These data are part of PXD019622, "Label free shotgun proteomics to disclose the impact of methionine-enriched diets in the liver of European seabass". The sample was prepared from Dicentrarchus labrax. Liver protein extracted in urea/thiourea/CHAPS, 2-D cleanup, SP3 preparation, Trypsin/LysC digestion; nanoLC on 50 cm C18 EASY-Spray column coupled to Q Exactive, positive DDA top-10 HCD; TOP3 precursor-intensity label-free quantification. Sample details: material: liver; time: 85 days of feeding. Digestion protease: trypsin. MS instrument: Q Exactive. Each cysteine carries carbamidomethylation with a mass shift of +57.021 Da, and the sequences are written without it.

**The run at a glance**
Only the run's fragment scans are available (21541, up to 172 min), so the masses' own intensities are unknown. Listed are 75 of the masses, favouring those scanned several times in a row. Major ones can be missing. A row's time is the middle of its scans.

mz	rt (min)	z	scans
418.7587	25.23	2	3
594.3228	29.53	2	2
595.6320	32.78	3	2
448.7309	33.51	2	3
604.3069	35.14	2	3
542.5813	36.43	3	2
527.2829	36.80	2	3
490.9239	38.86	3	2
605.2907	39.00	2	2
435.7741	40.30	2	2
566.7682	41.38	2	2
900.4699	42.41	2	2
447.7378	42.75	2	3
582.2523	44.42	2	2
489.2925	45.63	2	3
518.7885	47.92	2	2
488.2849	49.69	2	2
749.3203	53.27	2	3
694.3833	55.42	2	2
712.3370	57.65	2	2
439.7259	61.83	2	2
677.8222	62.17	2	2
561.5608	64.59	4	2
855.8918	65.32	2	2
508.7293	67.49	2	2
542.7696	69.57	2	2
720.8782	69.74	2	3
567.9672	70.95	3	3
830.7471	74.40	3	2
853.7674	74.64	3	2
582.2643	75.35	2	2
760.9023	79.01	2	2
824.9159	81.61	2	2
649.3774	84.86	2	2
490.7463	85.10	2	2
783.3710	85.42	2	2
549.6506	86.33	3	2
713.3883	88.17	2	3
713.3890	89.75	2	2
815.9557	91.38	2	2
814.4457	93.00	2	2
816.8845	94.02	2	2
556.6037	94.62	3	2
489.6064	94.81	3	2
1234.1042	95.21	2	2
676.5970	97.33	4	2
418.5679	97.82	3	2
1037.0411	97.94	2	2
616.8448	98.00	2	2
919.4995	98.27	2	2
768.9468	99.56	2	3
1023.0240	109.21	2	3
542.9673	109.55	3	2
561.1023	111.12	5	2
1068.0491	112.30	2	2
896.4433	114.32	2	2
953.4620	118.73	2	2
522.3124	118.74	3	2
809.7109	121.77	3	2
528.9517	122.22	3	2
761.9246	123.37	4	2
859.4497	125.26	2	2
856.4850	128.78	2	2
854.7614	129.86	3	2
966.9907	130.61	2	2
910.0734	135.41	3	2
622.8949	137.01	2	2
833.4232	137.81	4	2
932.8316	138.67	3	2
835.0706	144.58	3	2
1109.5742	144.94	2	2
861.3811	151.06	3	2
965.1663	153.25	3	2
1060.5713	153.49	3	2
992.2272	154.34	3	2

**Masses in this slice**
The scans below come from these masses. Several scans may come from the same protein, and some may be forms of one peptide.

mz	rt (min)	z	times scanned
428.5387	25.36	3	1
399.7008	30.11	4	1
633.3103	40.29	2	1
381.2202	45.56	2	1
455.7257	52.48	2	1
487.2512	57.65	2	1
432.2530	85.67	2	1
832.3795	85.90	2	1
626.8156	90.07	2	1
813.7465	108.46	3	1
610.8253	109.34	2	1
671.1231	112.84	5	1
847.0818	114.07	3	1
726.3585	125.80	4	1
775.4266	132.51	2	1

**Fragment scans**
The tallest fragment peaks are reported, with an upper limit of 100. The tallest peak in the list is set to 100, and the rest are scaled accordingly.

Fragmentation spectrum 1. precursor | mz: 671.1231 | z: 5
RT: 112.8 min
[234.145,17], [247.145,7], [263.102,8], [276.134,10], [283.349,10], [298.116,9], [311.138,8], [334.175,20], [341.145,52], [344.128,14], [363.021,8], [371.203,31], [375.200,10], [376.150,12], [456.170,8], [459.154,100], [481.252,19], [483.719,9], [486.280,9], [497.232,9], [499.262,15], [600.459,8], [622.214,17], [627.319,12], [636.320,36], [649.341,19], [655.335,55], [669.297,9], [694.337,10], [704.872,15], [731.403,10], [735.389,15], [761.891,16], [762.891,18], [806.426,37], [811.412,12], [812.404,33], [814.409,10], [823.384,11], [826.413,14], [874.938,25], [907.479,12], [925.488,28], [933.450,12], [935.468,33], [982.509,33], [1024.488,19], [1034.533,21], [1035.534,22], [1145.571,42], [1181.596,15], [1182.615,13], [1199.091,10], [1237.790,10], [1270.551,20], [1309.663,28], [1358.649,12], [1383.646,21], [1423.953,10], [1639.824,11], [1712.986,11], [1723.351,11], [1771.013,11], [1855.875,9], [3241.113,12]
Proposed sequence: GYIANLGHGVYPDMDPENVGAFVEAVHQHSK (98%)
Fragment annotation: y2 234.145; y3 371.203; y4 499.262; y5 636.320; y6 735.389; y7 806.426; y8 935.468; y9 1034.533; y10 1181.596; y12 1309.663; y12++ 655.335; y13++ 704.872; y14++ 761.891; y16++ 874.938; b3 334.175; b8 826.413; b10 982.509; b11 1145.571; y4-H2O 481.252; int FV 247.145; int GAF 276.134; int PEN 341.145; int PDM 344.128; int VGAF 375.200; int YPD 376.150; int DPEN 456.170; int PDMD 459.154; int PENVG 497.232; y9 isotope 1035.534

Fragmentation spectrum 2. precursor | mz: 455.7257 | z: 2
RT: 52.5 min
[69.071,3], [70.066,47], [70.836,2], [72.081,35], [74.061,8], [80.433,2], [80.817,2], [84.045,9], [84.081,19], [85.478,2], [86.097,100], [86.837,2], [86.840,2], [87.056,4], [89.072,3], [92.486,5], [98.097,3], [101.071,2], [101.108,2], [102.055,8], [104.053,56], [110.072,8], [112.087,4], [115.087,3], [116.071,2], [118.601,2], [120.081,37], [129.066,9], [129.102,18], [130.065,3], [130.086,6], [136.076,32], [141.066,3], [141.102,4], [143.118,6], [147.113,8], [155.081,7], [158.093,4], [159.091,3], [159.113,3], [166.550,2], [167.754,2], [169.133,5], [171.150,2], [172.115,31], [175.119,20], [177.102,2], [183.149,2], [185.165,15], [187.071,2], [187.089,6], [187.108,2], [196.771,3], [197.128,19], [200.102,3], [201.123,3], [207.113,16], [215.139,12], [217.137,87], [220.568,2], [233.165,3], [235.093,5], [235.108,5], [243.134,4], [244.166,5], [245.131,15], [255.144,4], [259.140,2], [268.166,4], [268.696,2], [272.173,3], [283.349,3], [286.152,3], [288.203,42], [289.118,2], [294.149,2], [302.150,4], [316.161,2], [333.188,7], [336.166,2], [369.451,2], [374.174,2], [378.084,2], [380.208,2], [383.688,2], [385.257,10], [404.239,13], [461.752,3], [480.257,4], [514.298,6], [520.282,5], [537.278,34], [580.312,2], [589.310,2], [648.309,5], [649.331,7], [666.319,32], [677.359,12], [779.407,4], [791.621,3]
Proposed sequence: MLEGFGTR (99%)
Fragment annotation: y1 175.119; y3 333.188; y4 480.257; y5 537.278; y6 666.319; y7 779.407; b2 245.131; b3 374.174; y1-NH3 158.093; y2-NH3 259.140; y3-NH3 316.161; y6-H2O 648.309; a2 217.137; int EG 187.071; int LE-CO 215.139; int LE 243.134; Imm-T 74.061; Imm-E-H2O 84.045; Imm-L/I 86.097; Imm-E 102.055; Imm-M 104.053; Imm-R-NH3 112.087; Imm-F 120.081

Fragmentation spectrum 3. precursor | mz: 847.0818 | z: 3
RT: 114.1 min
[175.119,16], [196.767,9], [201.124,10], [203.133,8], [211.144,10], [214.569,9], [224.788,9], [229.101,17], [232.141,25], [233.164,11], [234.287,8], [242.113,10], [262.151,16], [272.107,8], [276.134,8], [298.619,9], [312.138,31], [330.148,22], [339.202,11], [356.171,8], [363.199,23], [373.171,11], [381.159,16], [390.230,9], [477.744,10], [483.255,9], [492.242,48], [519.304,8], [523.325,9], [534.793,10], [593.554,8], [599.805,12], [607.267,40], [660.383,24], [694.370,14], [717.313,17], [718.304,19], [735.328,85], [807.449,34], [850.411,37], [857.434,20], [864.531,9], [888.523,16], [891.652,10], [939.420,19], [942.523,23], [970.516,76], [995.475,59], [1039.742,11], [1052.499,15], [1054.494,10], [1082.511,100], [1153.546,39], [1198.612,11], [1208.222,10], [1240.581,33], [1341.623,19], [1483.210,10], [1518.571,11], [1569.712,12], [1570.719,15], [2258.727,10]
Proposed sequence: LPLQAHFYPMTSASFLQDETSR (99%)
Fragment annotation: y1 175.119; y2 262.151; y3 363.199; y4 492.242; y5 607.267; y6 735.328; y8 995.475; y9 1082.511; y10 1153.546; y11 1240.581; y12 1341.623; y14 1569.712; b2 211.144; b5 523.325; b6 660.383; b7 807.449; b8 970.516; b10 1198.612; b10++ 599.805; y6-H2O 717.313; y6-NH3 718.304; a8 942.523; int PM 229.101; int PMT-H2O 312.138; int PMT 330.148; int PLQ 339.202; int AHF 356.171; int PLQAHF 694.370; y14 isotope 1570.719

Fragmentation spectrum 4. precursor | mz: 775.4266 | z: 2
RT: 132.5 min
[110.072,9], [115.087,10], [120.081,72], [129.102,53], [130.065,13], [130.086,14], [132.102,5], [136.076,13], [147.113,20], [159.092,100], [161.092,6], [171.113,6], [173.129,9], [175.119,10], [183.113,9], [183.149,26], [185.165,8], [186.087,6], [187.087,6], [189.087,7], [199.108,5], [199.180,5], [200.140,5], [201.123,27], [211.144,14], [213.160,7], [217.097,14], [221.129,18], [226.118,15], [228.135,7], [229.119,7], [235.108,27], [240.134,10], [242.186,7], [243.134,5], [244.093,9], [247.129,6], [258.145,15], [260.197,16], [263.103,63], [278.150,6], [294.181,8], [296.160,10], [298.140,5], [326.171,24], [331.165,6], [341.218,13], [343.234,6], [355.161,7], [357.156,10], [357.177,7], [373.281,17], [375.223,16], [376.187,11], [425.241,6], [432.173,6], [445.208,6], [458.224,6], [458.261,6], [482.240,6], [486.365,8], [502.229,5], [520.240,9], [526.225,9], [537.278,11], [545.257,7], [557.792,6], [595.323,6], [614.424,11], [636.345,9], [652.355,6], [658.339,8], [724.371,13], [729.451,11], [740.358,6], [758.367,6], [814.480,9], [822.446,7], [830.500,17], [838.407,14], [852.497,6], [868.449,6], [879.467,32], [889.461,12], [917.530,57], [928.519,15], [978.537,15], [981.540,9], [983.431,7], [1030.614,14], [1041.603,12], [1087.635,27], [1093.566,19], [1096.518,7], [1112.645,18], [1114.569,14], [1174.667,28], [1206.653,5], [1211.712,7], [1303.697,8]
Proposed sequence: FDLSGLSTDQILLK (99%)
Fragment annotation: y1 147.113; y2 260.197; y3 373.281; y4 486.365; y5 614.424; y6 729.451; y7 830.500; y8 917.530; y9 1030.614; y10 1087.635; y11 1174.667; b2 263.103; b3 376.187; b5 520.240; y1-H2O 129.102; y1-NH3 130.086; y2-H2O 242.186; b4-H2O 445.208; b5-H2O 502.229; a2 235.108; int LSG-H2O 240.134; int LSG 258.145; int DQI 357.177; int STDQ 432.173; int TDQI 458.224; Imm-F 120.081

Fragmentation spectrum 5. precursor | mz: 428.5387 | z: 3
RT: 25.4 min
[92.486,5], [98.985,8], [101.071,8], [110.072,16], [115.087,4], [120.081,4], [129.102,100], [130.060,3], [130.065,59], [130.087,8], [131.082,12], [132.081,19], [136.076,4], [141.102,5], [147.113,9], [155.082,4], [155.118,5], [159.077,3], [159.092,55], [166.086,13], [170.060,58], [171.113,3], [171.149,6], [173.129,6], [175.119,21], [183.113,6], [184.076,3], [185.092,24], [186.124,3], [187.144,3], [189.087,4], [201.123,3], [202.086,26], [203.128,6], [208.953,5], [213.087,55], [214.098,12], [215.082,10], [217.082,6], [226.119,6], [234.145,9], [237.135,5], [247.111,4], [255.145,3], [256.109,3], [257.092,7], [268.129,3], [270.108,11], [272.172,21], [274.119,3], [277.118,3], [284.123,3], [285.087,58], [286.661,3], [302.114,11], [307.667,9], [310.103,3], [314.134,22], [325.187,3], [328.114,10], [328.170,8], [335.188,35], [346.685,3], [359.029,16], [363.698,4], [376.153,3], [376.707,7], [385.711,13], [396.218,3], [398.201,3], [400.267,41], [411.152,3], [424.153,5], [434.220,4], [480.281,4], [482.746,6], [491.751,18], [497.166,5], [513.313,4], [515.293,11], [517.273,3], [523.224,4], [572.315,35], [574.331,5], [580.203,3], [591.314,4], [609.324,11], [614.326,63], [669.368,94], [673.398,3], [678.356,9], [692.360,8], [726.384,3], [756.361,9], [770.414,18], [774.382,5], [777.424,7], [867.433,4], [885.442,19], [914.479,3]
Proposed sequence: WDPDTPGDKPR (99%)
Fragment annotation: y1 175.119; y2 272.172; y3 400.267; y4 515.293; y5 572.315; y5++ 286.661; y6 669.368; y6++ 335.188; y7 770.414; y7++ 385.711; y8 885.442; y9++ 491.751; y9+++ 328.170; b2 302.114; y2-NH3 255.145; y7-H2O++ 376.707; y8-H2O 867.433; y8-H2O++ 434.220; y9-H2O++ 482.746; a2 274.119; int PGD 270.108; int PDT 314.134; int DPD 328.114; int PGDK 398.201; Imm-W 159.092

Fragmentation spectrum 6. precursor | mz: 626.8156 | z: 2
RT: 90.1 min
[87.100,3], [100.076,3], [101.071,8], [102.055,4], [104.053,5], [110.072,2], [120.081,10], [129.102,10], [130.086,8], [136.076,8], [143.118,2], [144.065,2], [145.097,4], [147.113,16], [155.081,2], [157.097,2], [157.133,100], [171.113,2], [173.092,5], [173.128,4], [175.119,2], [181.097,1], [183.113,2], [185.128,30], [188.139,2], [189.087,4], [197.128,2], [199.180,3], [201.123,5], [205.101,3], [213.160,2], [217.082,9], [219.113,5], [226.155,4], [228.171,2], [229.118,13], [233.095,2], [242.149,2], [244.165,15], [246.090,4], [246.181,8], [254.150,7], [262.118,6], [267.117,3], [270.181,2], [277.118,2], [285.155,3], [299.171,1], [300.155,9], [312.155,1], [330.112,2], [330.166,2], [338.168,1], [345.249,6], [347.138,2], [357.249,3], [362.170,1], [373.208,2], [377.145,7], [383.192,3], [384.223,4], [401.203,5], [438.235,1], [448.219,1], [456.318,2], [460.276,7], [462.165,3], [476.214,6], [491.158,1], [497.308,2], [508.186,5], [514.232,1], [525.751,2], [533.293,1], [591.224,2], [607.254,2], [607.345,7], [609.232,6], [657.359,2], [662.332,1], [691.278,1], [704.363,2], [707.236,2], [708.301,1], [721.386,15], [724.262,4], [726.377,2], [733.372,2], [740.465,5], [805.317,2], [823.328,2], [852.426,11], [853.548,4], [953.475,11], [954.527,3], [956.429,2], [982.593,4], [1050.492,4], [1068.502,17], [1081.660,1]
Proposed sequence: ALDTMNFDVVK (99%)
Fragment annotation: y1 147.113; y2 246.181; y3 345.249; y4 460.276; y5 607.345; y6 721.386; y7 852.426; y8 953.475; y9 1068.502; b2 185.128; b3 300.155; b4 401.203; y1-H2O 129.102; y1-NH3 130.086; y2-H2O 228.171; y6-NH3 704.363; y9-H2O 1050.492; y9-H2O++ 525.751; b4-H2O 383.192; b5-H2O 514.232; a2 157.133; a4 373.208; int DT-CO 189.087; int LD-CO 201.123; int TM-CO 205.101; int DT 217.082; int LD 229.118; int TM 233.095; int MN 246.090; int NF 262.118; int LDT-H2O 312.155; int LDT 330.166; int TMN 347.138; int FDV 362.170; int NFD 377.145; int DTMN 462.165; int NFDV 476.214; int MNFD 508.186; Imm-M 104.053; Imm-F 120.081
Probably mixed in: ATVELNGIVIPK, 2+, precursor 627.38. Ions: b2 173.092; y2 244.165; y3 357.249; y4 456.318; y7 740.465; y8 853.548; y9 982.593; y10 1081.660

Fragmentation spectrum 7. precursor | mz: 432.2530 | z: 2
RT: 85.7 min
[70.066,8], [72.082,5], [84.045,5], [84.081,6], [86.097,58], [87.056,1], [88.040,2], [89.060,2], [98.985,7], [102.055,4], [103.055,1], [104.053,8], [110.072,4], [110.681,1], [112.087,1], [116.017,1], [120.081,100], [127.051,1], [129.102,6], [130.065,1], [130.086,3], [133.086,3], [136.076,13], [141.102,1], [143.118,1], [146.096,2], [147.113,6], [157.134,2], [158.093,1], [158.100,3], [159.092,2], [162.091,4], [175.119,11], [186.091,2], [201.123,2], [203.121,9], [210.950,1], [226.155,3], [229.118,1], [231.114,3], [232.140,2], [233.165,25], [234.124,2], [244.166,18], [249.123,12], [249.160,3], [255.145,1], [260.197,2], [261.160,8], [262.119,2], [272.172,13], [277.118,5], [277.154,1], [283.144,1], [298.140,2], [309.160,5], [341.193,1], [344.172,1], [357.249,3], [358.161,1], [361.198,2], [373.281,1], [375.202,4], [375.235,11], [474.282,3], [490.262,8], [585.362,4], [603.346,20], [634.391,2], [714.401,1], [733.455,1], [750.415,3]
Proposed sequence: LFLDSLR (45%) / LFLDSIR (45%)
Fragment annotation for the first candidate: y1 175.119; y3 375.235; y4 490.262; y5 603.346; y6 750.415; b2 261.160; y1-NH3 158.093; a2 233.165; int SL 201.123; int LD 229.118; Imm-L/I 86.097; Imm-D 88.040; Imm-R-NH3 112.087; Imm-F 120.081

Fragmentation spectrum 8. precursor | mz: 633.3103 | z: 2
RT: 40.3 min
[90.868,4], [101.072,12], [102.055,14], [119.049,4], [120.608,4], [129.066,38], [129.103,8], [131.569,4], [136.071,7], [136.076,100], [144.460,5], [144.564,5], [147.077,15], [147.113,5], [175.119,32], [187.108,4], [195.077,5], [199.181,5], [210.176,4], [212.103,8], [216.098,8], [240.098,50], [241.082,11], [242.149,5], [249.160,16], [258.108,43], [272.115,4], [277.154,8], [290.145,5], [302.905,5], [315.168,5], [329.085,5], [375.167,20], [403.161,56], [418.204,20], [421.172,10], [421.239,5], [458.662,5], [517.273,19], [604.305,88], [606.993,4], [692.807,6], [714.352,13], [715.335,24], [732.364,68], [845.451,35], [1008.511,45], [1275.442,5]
Proposed sequence: EQYLQSVQDR (99%)
Fragment annotation: y1 175.119; y2 290.145; y3 418.204; y4 517.273; y5 604.305; y6 732.364; y7 845.451; y8 1008.511; b2 258.108; b3 421.172; y6-H2O 714.352; y6-NH3 715.335; b2-H2O 240.098; b2-NH3 241.082; b3-H2O 403.161; a1 102.055; int SV 187.108; int QS 216.098; int LQ 242.149; int YL-CO 249.160; int YL 277.154; int QSV 315.168; Imm-Q 101.072; Imm-Y 136.076

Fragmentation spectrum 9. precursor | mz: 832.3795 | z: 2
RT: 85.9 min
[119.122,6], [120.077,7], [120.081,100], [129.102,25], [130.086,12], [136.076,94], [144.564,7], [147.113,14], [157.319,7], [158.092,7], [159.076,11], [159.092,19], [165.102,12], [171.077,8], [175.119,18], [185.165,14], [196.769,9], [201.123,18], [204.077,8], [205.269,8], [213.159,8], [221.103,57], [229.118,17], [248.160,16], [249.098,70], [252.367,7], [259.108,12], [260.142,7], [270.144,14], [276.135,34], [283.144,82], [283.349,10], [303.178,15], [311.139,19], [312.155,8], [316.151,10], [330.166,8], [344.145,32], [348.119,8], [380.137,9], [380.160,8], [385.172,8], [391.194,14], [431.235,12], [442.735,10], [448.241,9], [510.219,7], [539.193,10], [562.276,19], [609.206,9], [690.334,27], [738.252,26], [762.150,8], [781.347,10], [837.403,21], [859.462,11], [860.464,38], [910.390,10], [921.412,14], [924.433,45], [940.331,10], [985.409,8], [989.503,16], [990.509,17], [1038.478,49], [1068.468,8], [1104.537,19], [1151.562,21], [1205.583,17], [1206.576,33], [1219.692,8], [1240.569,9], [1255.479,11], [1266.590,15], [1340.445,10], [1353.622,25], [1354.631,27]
Proposed sequence: FYSDLNSFQMQQR (99%)
Fragment annotation: y1 175.119; y2 303.178; y3 431.235; y4 562.276; y5 690.334; y6 837.403; y7 924.433; y8 1038.478; y9 1151.562; y10 1266.590; y11 1353.622; b2 311.139; y1-NH3 158.092; b3-H2O 380.160; a2 283.144; int SDL 316.151; Imm-F 120.081; Imm-Y 136.076; y11 isotope 1354.631

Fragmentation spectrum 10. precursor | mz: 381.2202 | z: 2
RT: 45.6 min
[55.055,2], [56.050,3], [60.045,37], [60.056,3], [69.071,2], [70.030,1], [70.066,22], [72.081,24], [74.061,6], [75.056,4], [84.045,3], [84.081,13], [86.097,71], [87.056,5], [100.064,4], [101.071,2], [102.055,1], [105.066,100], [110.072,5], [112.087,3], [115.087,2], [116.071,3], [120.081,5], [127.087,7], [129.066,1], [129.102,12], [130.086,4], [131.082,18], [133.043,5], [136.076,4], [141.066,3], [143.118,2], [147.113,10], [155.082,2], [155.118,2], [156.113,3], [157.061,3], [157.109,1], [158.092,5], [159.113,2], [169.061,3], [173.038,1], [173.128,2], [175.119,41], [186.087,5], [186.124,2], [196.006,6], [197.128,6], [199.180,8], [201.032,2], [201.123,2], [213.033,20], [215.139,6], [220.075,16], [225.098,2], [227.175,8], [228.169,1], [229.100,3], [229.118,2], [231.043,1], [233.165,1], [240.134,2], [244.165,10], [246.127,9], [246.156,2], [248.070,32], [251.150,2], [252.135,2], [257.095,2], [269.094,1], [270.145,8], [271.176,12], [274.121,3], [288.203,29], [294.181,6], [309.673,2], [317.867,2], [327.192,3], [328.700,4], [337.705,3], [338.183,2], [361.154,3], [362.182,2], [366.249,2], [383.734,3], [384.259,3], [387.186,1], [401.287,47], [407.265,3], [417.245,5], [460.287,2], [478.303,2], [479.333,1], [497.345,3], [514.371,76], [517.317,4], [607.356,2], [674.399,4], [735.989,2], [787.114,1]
Proposed sequence: no peptide assigned

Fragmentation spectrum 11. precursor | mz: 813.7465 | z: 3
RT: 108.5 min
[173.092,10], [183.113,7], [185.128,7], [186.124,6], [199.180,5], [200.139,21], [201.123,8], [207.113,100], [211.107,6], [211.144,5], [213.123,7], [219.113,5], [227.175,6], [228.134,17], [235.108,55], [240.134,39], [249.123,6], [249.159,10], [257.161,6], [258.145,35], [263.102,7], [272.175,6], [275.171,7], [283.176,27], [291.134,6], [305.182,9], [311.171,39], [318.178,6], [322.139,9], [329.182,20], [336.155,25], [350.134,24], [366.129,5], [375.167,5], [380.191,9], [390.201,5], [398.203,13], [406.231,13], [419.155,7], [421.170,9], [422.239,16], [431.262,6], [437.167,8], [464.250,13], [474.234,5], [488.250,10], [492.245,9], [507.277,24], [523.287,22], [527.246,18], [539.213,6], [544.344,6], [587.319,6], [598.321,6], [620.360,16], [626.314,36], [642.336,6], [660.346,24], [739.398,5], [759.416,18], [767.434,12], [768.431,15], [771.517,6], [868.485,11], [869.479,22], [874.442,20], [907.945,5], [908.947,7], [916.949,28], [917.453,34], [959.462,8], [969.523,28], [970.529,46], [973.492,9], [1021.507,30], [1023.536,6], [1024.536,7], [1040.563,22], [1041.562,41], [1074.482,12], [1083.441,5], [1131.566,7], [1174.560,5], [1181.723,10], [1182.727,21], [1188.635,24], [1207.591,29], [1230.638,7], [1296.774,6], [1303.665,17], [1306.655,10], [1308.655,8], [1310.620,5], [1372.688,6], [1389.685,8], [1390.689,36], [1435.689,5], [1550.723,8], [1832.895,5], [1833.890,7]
Proposed sequence: none found
Seems to contain ions of: NLTNPNTVIILIGNK, 2+, precursor 812.47. Ions: b2 228.134; y3 318.178; b3 329.182; y4 431.262; y5 544.344; y11 1181.723

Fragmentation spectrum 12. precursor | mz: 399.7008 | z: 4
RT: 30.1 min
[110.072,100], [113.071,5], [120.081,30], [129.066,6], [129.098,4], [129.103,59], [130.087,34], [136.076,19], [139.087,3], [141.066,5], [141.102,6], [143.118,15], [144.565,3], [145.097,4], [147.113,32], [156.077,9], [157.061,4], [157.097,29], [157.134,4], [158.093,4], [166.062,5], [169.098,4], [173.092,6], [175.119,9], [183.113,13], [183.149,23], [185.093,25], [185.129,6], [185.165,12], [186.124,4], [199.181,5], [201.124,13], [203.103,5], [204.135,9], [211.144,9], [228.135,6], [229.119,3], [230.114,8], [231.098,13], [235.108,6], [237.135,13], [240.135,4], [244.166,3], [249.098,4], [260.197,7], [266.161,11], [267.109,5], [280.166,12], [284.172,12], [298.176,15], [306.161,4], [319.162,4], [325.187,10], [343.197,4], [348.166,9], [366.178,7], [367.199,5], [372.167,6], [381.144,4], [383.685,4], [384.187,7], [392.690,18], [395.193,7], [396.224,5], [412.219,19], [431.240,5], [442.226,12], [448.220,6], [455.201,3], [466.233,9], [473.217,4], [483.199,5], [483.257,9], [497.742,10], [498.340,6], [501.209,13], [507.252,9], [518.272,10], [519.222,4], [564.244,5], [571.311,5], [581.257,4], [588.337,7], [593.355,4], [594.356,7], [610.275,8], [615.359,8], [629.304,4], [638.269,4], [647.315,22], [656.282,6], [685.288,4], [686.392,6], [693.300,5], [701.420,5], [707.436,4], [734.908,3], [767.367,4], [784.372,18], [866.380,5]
Proposed sequence: SPLNATEVHESFHK (99%)
Fragment annotation: y1 147.113; y2 284.172; y3 431.240; y4 518.272; y5 647.315; y6 784.372; y6++ 392.690; y7++ 442.226; b2 185.093; b3 298.176; b4 412.219; b5 483.257; y1-H2O 129.103; y1-NH3 130.087; y2-H2O 266.161; y5-H2O 629.304; y6-H2O++ 383.685; y8-H2O++ 497.742; b3-H2O 280.166; b5-NH3 466.233; a2 157.097; int AT-CO 145.097; int AT 173.092; int PL-CO 183.149; int EV-CO 201.124; int TE-CO 203.103; int PL 211.144; int LN 228.135; int EV 229.119; int TE 231.098; int SF 235.108; int VH 237.135; int HE-H2O 249.098; int HE 267.109; int PLN 325.187; int EVH-H2O 348.166; int EVH 366.178; int SFH 372.167; int PLNA 396.224; int HESF 501.209; Imm-H 110.072; Imm-F 120.081

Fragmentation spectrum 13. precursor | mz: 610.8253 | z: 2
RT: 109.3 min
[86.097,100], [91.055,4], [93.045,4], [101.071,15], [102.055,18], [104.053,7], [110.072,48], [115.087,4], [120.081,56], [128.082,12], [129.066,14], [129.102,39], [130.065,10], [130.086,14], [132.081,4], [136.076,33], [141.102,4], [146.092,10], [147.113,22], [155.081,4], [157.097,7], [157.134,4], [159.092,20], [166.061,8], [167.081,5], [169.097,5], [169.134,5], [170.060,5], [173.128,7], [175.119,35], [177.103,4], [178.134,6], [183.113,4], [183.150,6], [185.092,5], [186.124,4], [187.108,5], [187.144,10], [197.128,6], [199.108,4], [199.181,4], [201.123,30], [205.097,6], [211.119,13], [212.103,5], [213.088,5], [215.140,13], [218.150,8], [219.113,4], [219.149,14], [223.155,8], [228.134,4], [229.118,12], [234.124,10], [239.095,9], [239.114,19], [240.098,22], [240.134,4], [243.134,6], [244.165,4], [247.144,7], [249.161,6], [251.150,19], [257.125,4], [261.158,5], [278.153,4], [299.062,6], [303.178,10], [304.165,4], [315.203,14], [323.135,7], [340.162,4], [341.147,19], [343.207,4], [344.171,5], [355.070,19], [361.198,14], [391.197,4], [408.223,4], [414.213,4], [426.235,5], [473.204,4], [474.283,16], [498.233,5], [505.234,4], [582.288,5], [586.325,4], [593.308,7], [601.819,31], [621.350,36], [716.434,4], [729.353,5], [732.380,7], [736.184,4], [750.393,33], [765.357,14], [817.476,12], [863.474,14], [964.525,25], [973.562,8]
Proposed sequence: QQTLEFLWR (99%)
Fragment annotation: y1 175.119; y2 361.198; y3 474.283; y4 621.350; y5 750.393; y6 863.474; y7 964.525; b2 257.125; y2-NH3 344.171; y5-H2O 732.380; b2-H2O 239.114; b2-NH3 240.098; b3-H2O 340.162; b3-NH3 341.147; b5-H2O 582.288; b6-H2O 729.353; a1 101.071; prec-H2O++ 601.819; int TL-CO 187.144; int TL-H2O 197.128; int TL 215.140; int LE 243.134; int FL 261.158; Imm-L/I 86.097; Imm-E 102.055; Imm-F 120.081; Imm-W 159.092

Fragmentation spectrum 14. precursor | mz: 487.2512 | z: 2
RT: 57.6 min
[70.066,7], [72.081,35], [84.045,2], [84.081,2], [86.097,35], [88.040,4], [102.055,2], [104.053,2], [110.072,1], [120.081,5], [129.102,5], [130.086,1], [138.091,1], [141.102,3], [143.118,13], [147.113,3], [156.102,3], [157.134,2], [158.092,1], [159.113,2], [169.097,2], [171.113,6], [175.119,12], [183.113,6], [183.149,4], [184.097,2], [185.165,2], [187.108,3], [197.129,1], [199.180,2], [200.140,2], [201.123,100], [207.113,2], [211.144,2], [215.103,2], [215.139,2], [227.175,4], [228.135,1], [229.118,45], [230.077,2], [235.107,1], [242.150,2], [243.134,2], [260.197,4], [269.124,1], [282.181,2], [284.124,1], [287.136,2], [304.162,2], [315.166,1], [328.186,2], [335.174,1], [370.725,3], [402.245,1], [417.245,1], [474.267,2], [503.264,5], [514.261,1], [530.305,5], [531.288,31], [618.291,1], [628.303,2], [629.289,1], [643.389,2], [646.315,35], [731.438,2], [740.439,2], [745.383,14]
Proposed sequence: DLVDGGLER (99%)
Fragment annotation: y1 175.119; y2 304.162; y3 417.245; y4 474.267; y5 531.288; y6 646.315; y7 745.383; b2 229.118; b3 328.186; y1-NH3 158.092; y2-NH3 287.136; y5-NH3 514.261; y6-H2O 628.303; y6-NH3 629.289; a1 88.040; a2 201.123; int GL-CO 143.118; int GL 171.113; int VD-CO 187.108; int VD 215.103; int LE-CO 215.139; int GGL 228.135; int DGG 230.077; int LE 243.134; Imm-V 72.081; Imm-E-H2O 84.045; Imm-L/I 86.097; Imm-E 102.055

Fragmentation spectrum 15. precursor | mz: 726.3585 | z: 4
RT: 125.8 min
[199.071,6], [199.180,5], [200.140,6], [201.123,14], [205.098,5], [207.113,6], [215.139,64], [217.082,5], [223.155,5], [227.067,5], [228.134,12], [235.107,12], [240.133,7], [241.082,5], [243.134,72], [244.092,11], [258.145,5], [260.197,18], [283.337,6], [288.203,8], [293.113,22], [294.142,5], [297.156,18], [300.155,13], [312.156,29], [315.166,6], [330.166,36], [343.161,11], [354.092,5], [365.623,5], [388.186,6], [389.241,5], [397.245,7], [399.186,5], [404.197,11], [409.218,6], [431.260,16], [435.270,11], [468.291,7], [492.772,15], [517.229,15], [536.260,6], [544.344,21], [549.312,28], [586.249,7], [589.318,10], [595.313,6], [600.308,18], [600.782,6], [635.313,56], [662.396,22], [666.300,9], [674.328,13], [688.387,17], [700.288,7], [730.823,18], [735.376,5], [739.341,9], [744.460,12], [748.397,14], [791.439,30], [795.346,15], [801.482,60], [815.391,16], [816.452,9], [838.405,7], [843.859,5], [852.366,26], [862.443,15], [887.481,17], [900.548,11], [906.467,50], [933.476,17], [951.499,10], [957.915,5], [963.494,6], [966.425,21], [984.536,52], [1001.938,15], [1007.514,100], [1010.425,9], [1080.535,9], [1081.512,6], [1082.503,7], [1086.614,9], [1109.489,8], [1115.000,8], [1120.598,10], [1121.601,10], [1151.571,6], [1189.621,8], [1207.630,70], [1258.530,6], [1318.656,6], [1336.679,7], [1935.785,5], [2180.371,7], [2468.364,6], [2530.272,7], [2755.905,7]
Proposed sequence: RITNDAREDEMEENLDAVGSIIGNLK (99%)
Fragment annotation: y2 260.197; y4 431.260; y5 544.344; y7 744.460; y8 801.482; y9 900.548; y11 1086.614; b5 600.308; b9++ 536.260; b10++ 600.782; b11++ 666.300; b12++ 730.823; b13++ 795.346; b14++ 852.366; b16++ 966.425; b17++ 1001.938; b14-NH3++ 843.859; b16-NH3++ 957.915

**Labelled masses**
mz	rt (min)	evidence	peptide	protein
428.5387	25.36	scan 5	WDPDTPGDKPR	sdhb
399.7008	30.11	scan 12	SPLNATEVHESFHK	acox1
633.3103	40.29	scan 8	EQYLQSVQDR	sdhb
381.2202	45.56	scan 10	no label	-
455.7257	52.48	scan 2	MLEGFGTR	urod
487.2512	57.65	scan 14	DLVDGGLER	ephx5
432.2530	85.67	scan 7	LFLDSLR (I or L uncertain)	si:ch211-140m22.7
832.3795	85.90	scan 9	FYSDLNSFQMQQR	man2a1
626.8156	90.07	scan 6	ALDTMNFDVVK	Poly(A) binding protein, cytoplasmic 4 (inducible form) (A0A8C4DEQ2)
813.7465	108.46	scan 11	no label	-
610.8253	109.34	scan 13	QQTLEFLWR	man2a1
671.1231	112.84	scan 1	GYIANLGHGVYPDMDPENVGAFVEAVHQHSK	urod
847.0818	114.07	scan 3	LPLQAHFYPMTSASFLQDETSR	man2a1
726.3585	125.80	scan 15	RITNDAREDEMEENLDAVGSIIGNLK	Synaptosomal-associated protein (A0A8C4D8T7)
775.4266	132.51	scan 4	FDLSGLSTDQILLK	Prune exopolyphosphatase 1 (A0A8C4GU49)

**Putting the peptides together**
- Scans 1 and 2: 2 peptides of Uroporphyrinogen decarboxylase (urod, A0A8C4GTP4). These scans cover residues 326-364 of its 370 residues.
- Scans 3, 9 and 13: 3 peptides of Alpha-mannosidase (man2a1, A0A8P4K163). These scans cover residues 316-324, 891-903 and 909-930 of its 1149 residues.
- Scans 5 and 8: 2 peptides of Succinate dehydrogenase [ubiquinone] iron-sulfur subunit, mitochondrial (sdhb, A0A8C4EEV7). These scans cover residues 53-63 and 174-183 of its 287 residues.